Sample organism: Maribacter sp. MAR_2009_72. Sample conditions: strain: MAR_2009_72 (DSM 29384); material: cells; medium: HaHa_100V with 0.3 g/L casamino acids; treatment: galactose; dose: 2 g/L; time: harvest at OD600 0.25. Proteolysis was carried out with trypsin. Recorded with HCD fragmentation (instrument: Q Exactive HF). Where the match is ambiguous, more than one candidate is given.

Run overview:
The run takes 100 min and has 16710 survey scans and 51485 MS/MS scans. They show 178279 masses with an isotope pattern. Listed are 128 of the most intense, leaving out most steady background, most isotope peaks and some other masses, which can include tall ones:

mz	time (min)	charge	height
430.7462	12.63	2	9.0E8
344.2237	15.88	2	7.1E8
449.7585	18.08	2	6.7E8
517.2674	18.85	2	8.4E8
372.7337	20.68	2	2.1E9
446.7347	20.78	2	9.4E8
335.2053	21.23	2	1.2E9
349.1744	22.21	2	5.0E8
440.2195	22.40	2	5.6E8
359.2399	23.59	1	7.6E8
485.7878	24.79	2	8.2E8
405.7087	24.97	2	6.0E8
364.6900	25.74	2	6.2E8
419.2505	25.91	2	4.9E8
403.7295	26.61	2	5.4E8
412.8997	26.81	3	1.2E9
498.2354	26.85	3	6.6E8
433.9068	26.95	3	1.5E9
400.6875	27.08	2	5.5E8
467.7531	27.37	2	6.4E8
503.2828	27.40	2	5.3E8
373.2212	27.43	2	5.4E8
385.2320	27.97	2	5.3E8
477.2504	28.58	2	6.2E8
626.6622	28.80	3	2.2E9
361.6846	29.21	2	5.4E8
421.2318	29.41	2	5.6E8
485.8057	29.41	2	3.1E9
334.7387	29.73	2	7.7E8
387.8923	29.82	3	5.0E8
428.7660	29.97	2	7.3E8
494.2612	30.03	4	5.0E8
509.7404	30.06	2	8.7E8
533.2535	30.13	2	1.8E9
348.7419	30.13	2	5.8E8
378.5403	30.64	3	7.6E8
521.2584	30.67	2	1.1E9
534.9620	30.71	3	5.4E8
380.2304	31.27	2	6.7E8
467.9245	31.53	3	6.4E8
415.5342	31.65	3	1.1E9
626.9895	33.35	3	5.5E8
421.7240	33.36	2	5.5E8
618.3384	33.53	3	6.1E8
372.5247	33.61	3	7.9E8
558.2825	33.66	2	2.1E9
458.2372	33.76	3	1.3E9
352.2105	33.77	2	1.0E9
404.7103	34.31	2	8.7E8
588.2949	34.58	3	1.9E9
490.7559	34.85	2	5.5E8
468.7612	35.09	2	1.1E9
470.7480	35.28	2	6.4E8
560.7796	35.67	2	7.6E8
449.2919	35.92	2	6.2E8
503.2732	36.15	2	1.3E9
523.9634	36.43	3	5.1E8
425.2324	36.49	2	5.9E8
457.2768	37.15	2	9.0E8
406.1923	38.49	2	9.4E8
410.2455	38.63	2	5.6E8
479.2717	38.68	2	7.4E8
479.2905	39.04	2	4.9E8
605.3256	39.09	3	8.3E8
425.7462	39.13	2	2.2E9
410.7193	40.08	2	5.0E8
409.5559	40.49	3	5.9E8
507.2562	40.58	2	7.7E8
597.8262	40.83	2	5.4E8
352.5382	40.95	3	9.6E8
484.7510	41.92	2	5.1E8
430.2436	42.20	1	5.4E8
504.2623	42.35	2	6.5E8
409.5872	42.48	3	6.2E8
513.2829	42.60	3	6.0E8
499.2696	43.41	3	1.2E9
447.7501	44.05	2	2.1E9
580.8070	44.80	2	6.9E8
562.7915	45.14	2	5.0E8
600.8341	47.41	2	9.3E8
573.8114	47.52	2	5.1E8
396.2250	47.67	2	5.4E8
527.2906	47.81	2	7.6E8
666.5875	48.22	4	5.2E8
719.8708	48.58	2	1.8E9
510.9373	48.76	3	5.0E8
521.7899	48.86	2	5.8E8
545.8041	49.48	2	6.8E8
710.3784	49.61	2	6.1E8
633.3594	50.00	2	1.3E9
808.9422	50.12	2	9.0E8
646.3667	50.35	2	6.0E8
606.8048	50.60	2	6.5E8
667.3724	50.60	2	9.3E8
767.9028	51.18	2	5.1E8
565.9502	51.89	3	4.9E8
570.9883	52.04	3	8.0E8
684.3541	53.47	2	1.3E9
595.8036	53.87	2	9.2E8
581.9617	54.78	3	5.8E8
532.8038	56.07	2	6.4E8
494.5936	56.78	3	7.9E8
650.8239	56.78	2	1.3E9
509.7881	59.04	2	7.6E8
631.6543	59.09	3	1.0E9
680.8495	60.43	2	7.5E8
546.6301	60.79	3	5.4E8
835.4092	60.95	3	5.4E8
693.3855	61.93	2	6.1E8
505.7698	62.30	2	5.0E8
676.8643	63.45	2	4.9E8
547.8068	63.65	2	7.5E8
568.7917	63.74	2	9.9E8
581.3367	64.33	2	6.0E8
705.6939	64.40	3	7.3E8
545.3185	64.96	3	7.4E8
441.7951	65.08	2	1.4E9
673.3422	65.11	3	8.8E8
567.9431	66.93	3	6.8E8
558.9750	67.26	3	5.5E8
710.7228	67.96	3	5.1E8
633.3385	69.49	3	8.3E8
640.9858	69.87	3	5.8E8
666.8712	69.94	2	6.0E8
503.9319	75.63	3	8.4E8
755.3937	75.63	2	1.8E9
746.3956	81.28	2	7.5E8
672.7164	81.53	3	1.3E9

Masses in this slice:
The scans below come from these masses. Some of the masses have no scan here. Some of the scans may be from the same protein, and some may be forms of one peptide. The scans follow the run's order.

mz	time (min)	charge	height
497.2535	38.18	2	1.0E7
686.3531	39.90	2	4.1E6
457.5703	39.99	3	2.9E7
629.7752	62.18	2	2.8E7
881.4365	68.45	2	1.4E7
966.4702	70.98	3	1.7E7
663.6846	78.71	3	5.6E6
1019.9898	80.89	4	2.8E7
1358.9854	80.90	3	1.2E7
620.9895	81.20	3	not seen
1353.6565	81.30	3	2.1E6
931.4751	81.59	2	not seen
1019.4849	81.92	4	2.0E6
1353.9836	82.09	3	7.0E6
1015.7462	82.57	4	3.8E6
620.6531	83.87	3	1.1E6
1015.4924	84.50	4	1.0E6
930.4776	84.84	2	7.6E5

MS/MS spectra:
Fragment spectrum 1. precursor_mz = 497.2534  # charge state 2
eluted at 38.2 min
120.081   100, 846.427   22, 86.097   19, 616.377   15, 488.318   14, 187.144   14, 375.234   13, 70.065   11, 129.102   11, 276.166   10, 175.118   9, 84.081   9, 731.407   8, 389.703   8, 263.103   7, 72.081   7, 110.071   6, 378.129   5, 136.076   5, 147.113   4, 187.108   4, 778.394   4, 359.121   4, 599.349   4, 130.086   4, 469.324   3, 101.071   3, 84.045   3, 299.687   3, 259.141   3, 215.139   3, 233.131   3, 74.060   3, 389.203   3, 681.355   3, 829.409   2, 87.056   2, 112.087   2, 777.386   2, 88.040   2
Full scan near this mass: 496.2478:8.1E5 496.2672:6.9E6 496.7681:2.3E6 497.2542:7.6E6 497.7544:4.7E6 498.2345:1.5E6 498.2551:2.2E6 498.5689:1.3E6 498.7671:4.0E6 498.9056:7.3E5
Ranking:
#1 FN[+0.9840]DQLVTR [0.99]
From: Small ribosomal subunit protein uS7 (rpsG, A0A1H4N8S9, Maribacter dokdonensis)
Ion assignments: 72.081 imm(V), 74.060 imm(T), 84.045 imm(Q-NH3), 86.097 imm(L/I), 88.040 imm(D), 101.071 imm(Q), 112.087 imm(R-NH3), 120.081 imm(F), 175.118 y1, 259.141 y2-NH3, 263.103 b2, 276.166 y2, 299.687 y5-H2O(2+), 359.121 int. N[+0.9840]DQ, 375.234 y3, 378.129 b3, 488.318 y4, 599.349 y5-NH3, 616.377 y5, 731.407 y6, 829.409 y7-NH3, 846.427 y7

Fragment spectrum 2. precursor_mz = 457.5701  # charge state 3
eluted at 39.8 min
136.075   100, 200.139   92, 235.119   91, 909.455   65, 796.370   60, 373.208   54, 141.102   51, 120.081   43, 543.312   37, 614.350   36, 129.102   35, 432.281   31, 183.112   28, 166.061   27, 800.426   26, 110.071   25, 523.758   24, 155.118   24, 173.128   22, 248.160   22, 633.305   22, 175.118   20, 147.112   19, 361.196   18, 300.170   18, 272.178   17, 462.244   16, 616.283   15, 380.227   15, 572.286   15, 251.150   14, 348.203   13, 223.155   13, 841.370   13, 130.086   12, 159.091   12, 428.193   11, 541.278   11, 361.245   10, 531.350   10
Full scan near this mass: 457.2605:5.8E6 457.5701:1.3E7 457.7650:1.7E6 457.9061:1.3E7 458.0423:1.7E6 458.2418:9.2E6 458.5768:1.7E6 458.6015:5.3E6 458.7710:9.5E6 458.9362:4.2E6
Ranking:
#1 NLPHIYGNTWR [0.99]
Ion assignments: 110.071 imm(H), 136.075 imm(Y), 159.091 imm(W), 175.118 y1, 200.139 a2, 223.155 int. HI-CO, 235.119 int. PH, 251.150 int. HI, 348.203 int. LPH, 361.196 y2, 462.244 b4, 523.758 y8(2+), 572.286 y9(2+), 616.283 y5-NH3, 633.305 y5, 796.370 y6, 909.455 b8

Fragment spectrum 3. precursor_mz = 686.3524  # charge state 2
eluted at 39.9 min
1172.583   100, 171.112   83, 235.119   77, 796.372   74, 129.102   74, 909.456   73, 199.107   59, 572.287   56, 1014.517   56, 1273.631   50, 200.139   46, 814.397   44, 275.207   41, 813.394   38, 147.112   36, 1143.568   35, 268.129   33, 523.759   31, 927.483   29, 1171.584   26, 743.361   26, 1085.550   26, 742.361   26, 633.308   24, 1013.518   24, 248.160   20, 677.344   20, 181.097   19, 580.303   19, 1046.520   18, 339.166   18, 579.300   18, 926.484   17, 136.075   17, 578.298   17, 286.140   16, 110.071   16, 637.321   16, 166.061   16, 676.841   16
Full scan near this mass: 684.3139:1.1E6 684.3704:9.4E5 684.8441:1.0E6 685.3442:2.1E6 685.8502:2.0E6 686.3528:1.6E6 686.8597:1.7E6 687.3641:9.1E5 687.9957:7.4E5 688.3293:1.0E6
Ranking:
#1 NLPHIYGNTWR at M+1 [0.99]
Ion assignments: 110.071 imm(H), 136.075 imm(Y), 200.139 a2, 523.759 y8(2+), 572.287 y9(2+), 633.308 y5, 676.841 parent-H2O(2+), 677.344 parent-H2O(2+) isotope, 796.372 y6, 909.456 b8, 1046.520 y8, 1143.568 y9

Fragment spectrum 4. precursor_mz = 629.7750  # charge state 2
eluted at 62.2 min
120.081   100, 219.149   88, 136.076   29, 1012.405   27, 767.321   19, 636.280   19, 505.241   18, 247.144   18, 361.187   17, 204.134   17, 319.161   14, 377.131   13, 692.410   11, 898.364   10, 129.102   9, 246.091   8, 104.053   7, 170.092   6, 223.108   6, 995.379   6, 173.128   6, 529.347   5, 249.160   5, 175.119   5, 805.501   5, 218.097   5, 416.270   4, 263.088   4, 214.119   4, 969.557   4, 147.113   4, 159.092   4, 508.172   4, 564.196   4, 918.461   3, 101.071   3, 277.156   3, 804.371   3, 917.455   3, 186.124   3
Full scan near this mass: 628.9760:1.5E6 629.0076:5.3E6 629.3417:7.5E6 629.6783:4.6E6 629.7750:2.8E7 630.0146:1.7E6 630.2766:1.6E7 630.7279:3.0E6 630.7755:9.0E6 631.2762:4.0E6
Ranking:
#1 FVNMMMWDGK [0.99]
From: Small ribosomal subunit protein uS7 (rpsG, A0A1H4N8S9, Maribacter dokdonensis)
Ion assignments: 104.053 imm(M), 120.081 imm(F), 129.102 y1-H2O, 147.113 y1, 159.092 imm(W), 186.124 y2-H2O, 204.134 y2, 214.119 int. VN, 218.097 int. NM-CO, 219.149 a2, 246.091 int. NM, 247.144 b2, 263.088 int. MM, 319.161 y3, 361.187 b3, 377.131 int. NMM, 505.241 y4, 508.172 int. NMMM, 564.196 int. MMWD, 636.280 y5, 767.321 y6, 898.364 y7, 995.379 y8-NH3, 1012.405 y8

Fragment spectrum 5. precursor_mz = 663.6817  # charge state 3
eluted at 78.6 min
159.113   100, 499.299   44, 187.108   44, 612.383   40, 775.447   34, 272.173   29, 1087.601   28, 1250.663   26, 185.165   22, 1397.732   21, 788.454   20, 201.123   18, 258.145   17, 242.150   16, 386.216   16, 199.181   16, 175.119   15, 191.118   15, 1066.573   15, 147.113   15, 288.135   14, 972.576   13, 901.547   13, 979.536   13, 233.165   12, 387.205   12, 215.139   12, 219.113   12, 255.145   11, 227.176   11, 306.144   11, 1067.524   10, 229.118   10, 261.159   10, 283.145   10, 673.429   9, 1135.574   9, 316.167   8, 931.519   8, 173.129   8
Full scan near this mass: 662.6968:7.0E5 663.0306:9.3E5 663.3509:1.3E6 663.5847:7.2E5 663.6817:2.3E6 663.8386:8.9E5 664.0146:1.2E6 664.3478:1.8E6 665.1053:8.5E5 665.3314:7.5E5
Ranking:
#1 SVAFSVFYDAIDIVDAKK at M+1 [0.99]
From: a variant or close relative of Small ribosomal subunit protein uS7 (rpsG, A0A1H4N8S9, Maribacter dokdonensis)
Ion assignments: 147.113 y1, 159.113 a2, 187.108 b2, 191.118 int. AF-CO, 201.123 int. ID-CO, 219.113 int. AF, 229.118 int. ID, 258.145 b3, 288.135 int. AFS-H2O, 306.144 int. AFS, 386.216 y7-NH3(2+), 387.205 b4-H2O, 673.429 y6, 788.454 y7, 901.547 y8, 972.576 y9, 1087.601 y10, 1250.663 y11, 1397.732 y12

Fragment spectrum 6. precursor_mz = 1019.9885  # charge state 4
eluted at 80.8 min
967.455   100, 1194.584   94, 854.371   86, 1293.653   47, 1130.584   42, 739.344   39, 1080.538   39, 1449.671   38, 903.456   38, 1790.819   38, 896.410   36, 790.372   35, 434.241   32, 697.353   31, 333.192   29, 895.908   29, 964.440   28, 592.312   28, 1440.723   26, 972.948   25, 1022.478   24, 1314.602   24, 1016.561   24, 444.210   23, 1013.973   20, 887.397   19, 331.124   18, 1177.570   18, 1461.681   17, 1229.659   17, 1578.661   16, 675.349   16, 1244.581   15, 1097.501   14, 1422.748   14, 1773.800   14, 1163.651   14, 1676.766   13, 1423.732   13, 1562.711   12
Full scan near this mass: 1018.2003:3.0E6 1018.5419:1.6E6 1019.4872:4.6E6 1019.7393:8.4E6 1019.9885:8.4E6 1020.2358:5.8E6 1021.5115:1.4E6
Ranking:
#1 VLGTNYDGSNHGVFTNNPGVLTN[+0.9840]DFFVNLLDM[+15.9949]GTTWK at M+2 [0.45]
#2 VLGTNYDGSNHGVFTNNPGVLTNDFFVNLLDM[+15.9949]GTTWK at M+3 [0.45]
The extra dalton could be deamidation or an isotope peak.
Ion assignments (top candidate): 333.192 y2, 434.241 y3, 592.312 y5, 675.349 y6-CH4SO, 739.344 y6, 790.372 y7-CH4SO, 854.371 y7, 887.397 b17-NH3(2+), 895.908 b17(2+), 896.410 b17(2+) isotope, 903.456 y8-CH4SO, 964.440 b19-NH3(2+), 967.455 y8, 972.948 b19(2+), 1013.973 b20-NH3(2+), 1022.478 b20(2+), 1080.538 y9, 1130.584 y10-CH4SO, 1177.570 y10-NH3, 1194.584 y10, 1229.659 y11-CH4SO, 1244.581 b24(2+), 1293.653 y11, 1314.602 b13, 1440.723 y12, 1461.681 b14, 1562.711 b15, 1676.766 b16, 1773.800 b17-NH3, 1790.819 b17

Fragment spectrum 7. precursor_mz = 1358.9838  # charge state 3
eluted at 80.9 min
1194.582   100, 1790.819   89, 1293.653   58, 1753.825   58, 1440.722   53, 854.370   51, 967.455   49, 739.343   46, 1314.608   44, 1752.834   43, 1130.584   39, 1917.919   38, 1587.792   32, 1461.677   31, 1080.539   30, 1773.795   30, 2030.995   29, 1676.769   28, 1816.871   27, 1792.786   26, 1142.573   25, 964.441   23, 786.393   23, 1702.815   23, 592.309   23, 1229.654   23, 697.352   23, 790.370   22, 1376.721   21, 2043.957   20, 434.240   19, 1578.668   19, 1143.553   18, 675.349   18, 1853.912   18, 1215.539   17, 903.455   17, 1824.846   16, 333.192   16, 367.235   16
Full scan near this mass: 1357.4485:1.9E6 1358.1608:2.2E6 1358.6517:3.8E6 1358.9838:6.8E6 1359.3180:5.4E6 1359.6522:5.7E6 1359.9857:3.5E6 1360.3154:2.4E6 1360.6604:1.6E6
Ranking:
#1 VLGTNYDGSNHGVFTNNPGVLTNDFFVNLLDM[+15.9949]GTTWK at M+1 [0.99]
Ion assignments: 333.192 y2, 367.235 int. PGVL, 434.240 y3, 592.309 y5, 675.349 y6-CH4SO, 739.343 y6, 790.370 y7-CH4SO, 854.370 y7, 903.455 y8-CH4SO, 964.441 b19-NH3(2+), 967.455 y8, 1080.539 y9, 1130.584 y10-CH4SO, 1142.573 y20(2+), 1194.582 y10, 1215.539 b12, 1229.654 y11-CH4SO, 1293.653 y11, 1314.608 b13, 1376.721 y12-CH4SO, 1440.722 y12, 1461.677 b14, 1587.792 y13, 1676.769 b16, 1702.815 y14, 1773.795 b17-NH3, 1790.819 b17, 1816.871 y15, 1853.912 y16-CH4SO, 1917.919 y16, 2030.995 y17, 2043.957 b20

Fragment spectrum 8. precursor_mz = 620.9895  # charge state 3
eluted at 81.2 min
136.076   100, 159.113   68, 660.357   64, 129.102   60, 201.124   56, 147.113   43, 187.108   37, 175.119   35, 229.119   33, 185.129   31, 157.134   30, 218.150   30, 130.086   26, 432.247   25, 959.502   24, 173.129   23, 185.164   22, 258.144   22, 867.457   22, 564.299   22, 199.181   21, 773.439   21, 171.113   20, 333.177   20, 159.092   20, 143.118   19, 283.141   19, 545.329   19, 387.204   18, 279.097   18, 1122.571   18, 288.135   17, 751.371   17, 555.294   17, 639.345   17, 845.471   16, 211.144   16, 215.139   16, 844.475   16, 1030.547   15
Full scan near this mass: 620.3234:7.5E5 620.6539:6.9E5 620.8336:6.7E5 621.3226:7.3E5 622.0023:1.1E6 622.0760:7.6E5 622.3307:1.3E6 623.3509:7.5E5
Ranking:
#1 SVAFSVFYDAIDIVDAK at M+1 [0.99]
From: a variant or close relative of Small ribosomal subunit protein uS7 (rpsG, A0A1H4N8S9, Maribacter dokdonensis)
Ion assignments: 129.102 y1-H2O, 130.086 y1-NH3, 136.076 imm(Y), 143.118 int. VA-CO, 147.113 y1, 157.134 int. AI-CO, 159.113 a2, 171.113 int. VA, 185.129 int. AI, 187.108 b2, 201.124 y2-NH3, 218.150 y2, 229.119 int. ID, 258.144 b3, 279.097 int. YD, 333.177 y3, 387.204 b4-H2O, 432.247 y4, 545.329 y5, 660.357 y6, 773.439 y7, 844.475 y8, 845.471 y8 isotope, 959.502 y9, 1122.571 y10

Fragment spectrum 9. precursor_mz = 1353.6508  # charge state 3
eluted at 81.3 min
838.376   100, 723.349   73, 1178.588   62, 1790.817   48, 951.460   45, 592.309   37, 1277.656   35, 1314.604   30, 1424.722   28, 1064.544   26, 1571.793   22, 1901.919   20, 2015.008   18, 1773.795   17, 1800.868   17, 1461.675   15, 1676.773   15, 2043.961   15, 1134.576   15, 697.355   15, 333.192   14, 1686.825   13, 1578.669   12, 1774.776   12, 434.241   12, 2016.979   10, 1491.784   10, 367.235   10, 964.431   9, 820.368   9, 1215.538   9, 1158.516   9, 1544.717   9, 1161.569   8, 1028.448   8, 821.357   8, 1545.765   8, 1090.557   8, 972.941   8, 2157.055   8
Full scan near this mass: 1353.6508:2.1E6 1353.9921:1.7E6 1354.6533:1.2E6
Ranking:
#1 VLGTNYDGSNHGVFTNNPGVLTNDFFVNLLDMGTTWK at M+1 [0.99]
Ion assignments: 333.192 y2, 367.235 int. PGVL, 434.241 y3, 592.309 y5, 723.349 y6, 821.357 y7-NH3, 838.376 y7, 951.460 y8, 964.431 b19-NH3(2+), 972.941 b19(2+), 1064.544 y9, 1134.576 y20(2+), 1158.516 b11, 1161.569 y10-NH3, 1178.588 y10, 1215.538 b12, 1277.656 y11, 1314.604 b13, 1424.722 y12, 1461.675 b14, 1544.717 b15-H2O, 1571.793 y13, 1676.773 b16, 1686.825 y14, 1773.795 b17-NH3, 1790.817 b17, 1800.868 y15, 1901.919 y16, 2015.008 y17, 2043.961 b20, 2157.055 b21

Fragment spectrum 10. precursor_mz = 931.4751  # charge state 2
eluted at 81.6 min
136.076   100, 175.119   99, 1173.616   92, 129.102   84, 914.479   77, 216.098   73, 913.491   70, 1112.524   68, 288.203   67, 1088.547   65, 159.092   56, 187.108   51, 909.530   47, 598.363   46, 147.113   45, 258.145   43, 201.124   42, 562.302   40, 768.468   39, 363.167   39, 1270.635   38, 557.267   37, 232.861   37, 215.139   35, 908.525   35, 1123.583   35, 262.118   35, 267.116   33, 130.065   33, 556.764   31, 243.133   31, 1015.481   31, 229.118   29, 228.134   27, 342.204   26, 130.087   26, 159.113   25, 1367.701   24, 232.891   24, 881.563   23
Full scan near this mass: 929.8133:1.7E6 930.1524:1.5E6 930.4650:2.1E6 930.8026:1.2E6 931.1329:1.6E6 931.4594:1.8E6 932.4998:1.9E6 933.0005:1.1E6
Ranking: not identified

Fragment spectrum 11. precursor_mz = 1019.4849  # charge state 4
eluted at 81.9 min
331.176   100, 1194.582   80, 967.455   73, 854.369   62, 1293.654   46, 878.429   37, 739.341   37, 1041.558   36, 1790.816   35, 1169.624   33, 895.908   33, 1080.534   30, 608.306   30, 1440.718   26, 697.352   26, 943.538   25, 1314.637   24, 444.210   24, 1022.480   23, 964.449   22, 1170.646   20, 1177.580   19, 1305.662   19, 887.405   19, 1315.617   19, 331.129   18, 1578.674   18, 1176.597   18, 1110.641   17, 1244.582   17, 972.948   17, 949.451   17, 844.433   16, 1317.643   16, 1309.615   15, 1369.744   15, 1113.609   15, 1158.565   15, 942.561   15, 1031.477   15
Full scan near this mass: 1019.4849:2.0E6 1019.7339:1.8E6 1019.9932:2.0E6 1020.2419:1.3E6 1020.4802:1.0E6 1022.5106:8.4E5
Ranking:
#1 VLGTNYDGSNHGVFTNNPGVLTN[+0.9840]DFFVNLLDM[+15.9949]GTTWK [0.60]
#2 VLGTNYDGSNHGVFTNNPGVLTNDFFVNLLDM[+15.9949]GTTWK at M+1 [0.25]
The extra dalton could be deamidation or an isotope peak.
Ion assignments (top candidate): 739.341 y6, 854.369 y7, 887.405 b17-NH3(2+), 895.908 b17(2+), 949.451 y8-H2O, 967.455 y8, 972.948 b19(2+), 1022.480 b20(2+), 1080.534 y9, 1194.582 y10, 1244.582 b24(2+), 1293.654 y11, 1309.615 b25-NH3(2+), 1440.718 y12, 1790.816 b17

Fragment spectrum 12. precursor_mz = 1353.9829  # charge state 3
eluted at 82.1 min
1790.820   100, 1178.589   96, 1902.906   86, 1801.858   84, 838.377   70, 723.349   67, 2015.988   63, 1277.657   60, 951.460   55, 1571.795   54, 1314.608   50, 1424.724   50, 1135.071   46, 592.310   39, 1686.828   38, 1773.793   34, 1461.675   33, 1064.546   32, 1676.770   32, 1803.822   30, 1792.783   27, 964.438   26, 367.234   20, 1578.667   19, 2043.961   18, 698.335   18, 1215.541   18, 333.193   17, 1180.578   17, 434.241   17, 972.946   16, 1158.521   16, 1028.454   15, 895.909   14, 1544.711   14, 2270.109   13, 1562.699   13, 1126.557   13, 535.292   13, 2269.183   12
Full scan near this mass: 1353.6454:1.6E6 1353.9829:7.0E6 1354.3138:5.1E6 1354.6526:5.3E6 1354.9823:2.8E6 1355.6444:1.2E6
Ranking:
#1 VLGTNYDGSNHGVFTNNPGVLTN[+0.9840]DFFVNLLDMGTTWK at M+1 [0.90]
Ion assignments: 333.193 y2, 367.234 int. PGVL, 434.241 y3, 535.292 y4, 592.310 y5, 723.349 y6, 838.377 y7, 895.909 b17(2+), 951.460 y8, 964.438 b19-NH3(2+), 972.946 b19(2+), 1064.546 y9, 1126.557 y20-NH3(2+), 1135.071 y20(2+), 1158.521 b11, 1178.589 y10, 1215.541 b12, 1277.657 y11, 1314.608 b13, 1424.724 y12, 1461.675 b14, 1544.711 b15-H2O, 1571.795 y13, 1676.770 b16, 1686.828 y14, 1773.793 b17-NH3, 1790.820 b17, 1801.858 y15, 1902.906 y16, 2015.988 y17, 2043.961 b20

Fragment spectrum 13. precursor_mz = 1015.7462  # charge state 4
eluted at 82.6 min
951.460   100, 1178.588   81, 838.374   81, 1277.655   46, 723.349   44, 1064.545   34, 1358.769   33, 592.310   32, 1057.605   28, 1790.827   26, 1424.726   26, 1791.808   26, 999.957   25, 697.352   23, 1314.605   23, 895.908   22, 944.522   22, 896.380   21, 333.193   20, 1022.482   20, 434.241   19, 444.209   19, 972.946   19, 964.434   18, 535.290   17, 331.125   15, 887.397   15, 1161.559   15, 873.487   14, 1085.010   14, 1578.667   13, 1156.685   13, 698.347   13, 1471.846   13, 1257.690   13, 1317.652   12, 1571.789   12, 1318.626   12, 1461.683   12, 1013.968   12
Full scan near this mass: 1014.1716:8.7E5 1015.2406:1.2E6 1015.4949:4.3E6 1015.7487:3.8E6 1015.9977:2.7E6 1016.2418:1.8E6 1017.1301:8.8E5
Ranking:
#1 VLGTNYDGSNHGVFTNNPGVLTNDFFVNLLDMGTTWK at M+2 [0.85]
Ion assignments: 331.125 int. TND, 333.193 y2, 434.241 y3, 444.209 int. LTND, 535.290 y4, 592.310 y5, 723.349 y6, 838.374 y7, 887.397 b17-NH3(2+), 895.908 b17(2+), 951.460 y8, 964.434 b19-NH3(2+), 972.946 b19(2+), 1013.968 b20-NH3(2+), 1022.482 b20(2+), 1064.545 y9, 1161.559 y10-NH3, 1178.588 y10, 1277.655 y11, 1314.605 b13, 1424.726 y12, 1461.683 b14, 1571.789 y13, 1790.827 b17

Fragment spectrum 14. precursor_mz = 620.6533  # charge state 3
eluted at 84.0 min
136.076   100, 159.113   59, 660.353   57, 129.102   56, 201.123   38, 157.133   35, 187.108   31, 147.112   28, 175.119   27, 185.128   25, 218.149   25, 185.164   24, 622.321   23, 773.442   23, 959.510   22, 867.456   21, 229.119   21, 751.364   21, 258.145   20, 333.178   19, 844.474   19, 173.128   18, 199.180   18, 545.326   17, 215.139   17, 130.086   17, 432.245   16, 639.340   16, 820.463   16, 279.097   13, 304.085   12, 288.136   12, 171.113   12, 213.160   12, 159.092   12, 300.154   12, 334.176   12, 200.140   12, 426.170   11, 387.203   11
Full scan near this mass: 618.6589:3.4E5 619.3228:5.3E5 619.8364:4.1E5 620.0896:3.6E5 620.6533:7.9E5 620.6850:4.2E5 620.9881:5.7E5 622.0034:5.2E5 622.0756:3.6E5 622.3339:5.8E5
Ranking:
#1 SVAFSVFYDAIDIVDAK [0.99]
From: a variant or close relative of Small ribosomal subunit protein uS7 (rpsG, A0A1H4N8S9, Maribacter dokdonensis)
Ion assignments: 129.102 y1-H2O, 130.086 y1-NH3, 136.076 imm(Y), 147.112 y1, 157.133 int. AI-CO, 159.113 a2, 171.113 int. VA, 185.128 int. AI, 185.164 int. IV-CO, 187.108 b2, 200.140 y2-H2O, 201.123 y2-NH3, 213.160 int. IV, 218.149 y2, 229.119 int. ID, 258.145 b3, 279.097 int. YD, 300.154 int. DAI, 333.178 y3, 334.176 int. FSV, 387.203 b4-H2O, 432.245 y4, 545.326 y5, 660.353 y6, 773.442 y7, 844.474 y8, 959.510 y9

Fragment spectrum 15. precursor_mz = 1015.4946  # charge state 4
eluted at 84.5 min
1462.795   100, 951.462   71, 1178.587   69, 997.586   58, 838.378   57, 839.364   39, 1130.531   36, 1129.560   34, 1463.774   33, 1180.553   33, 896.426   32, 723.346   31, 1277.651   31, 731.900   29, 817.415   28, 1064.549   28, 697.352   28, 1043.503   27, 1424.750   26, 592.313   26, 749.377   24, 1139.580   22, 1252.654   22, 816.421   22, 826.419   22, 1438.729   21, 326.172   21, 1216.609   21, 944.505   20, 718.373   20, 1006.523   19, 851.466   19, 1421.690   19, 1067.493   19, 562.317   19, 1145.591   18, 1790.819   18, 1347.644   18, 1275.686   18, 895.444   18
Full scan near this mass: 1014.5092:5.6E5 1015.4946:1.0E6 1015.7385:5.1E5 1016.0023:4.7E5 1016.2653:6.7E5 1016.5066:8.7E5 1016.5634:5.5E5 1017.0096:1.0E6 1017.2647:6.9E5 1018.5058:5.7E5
Ranking:
#1 VLGTNYDGSNHGVFTNNPGVLTNDFFVNLLDMGTTWK at M+1 [0.80]
Ion assignments: 592.313 y5, 723.346 y6, 838.378 y7, 951.462 y8, 1064.549 y9, 1129.560 b22(2+), 1178.587 y10, 1277.651 y11, 1424.750 y12, 1790.819 b17

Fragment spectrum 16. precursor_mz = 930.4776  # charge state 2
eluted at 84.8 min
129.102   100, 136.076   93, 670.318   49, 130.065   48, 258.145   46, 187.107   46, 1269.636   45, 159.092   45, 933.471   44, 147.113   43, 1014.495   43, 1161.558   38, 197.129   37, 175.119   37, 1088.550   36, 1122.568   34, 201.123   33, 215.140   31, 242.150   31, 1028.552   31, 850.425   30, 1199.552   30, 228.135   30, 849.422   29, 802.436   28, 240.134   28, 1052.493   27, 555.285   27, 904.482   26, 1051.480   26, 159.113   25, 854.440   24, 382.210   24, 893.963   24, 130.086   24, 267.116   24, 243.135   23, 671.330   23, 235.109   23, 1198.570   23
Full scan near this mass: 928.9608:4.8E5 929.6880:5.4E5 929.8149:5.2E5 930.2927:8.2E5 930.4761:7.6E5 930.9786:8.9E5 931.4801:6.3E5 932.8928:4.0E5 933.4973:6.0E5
The same neutral mass as scan 14, in a different charge state. Shared peaks include that scan's b2, b3 and y1.
Ranking:
#1 SVAFSVFYDAIDIVDAK [0.90]
From: a variant or close relative of Small ribosomal subunit protein uS7 (rpsG, A0A1H4N8S9, Maribacter dokdonensis)
Ion assignments: 129.102 y1-H2O, 130.086 y1-NH3, 136.076 imm(Y), 147.113 y1, 159.113 a2, 187.107 b2, 201.123 y2-NH3, 240.134 b3-H2O, 258.145 b3, 1122.568 y10, 1269.636 y11

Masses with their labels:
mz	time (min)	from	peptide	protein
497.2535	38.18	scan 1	FN[+0.9840]DQLVTR	rpsG
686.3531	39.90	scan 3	NLPHIYGNTWR at M+1	-
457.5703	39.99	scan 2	NLPHIYGNTWR	-
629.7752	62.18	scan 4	FVNMMMWDGK	rpsG
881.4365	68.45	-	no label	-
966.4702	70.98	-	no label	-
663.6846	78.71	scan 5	SVAFSVFYDAIDIVDAKK at M+1	a variant or close relative of rpsG
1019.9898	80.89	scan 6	VLGTNYDGSNHGVFTNNPGVLTN[+0.9840]DFFVNLLDM[+15.9949]GTTWK at M+2 (uncertain)	-
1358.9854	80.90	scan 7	VLGTNYDGSNHGVFTNNPGVLTNDFFVNLLDM[+15.9949]GTTWK at M+1	-
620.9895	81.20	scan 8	SVAFSVFYDAIDIVDAK at M+1	a variant or close relative of rpsG
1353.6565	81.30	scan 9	VLGTNYDGSNHGVFTNNPGVLTNDFFVNLLDMGTTWK at M+1	-
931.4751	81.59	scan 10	no label	-
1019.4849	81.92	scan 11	VLGTNYDGSNHGVFTNNPGVLTN[+0.9840]DFFVNLLDM[+15.9949]GTTWK (uncertain)	-
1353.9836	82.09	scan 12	VLGTNYDGSNHGVFTNNPGVLTN[+0.9840]DFFVNLLDMGTTWK at M+1	-
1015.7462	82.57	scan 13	VLGTNYDGSNHGVFTNNPGVLTNDFFVNLLDMGTTWK at M+2	-
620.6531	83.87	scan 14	SVAFSVFYDAIDIVDAK	a variant or close relative of rpsG
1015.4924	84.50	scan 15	VLGTNYDGSNHGVFTNNPGVLTNDFFVNLLDMGTTWK at M+1 (uncertain)	-
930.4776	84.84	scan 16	SVAFSVFYDAIDIVDAK	a variant or close relative of rpsG

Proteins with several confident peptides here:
- Scans 1, 4, 5, 8, 14 and 16: 4 peptides of Small ribosomal subunit protein uS7 (rpsG, A0A1H4N8S9, Maribacter dokdonensis) or of its close relatives.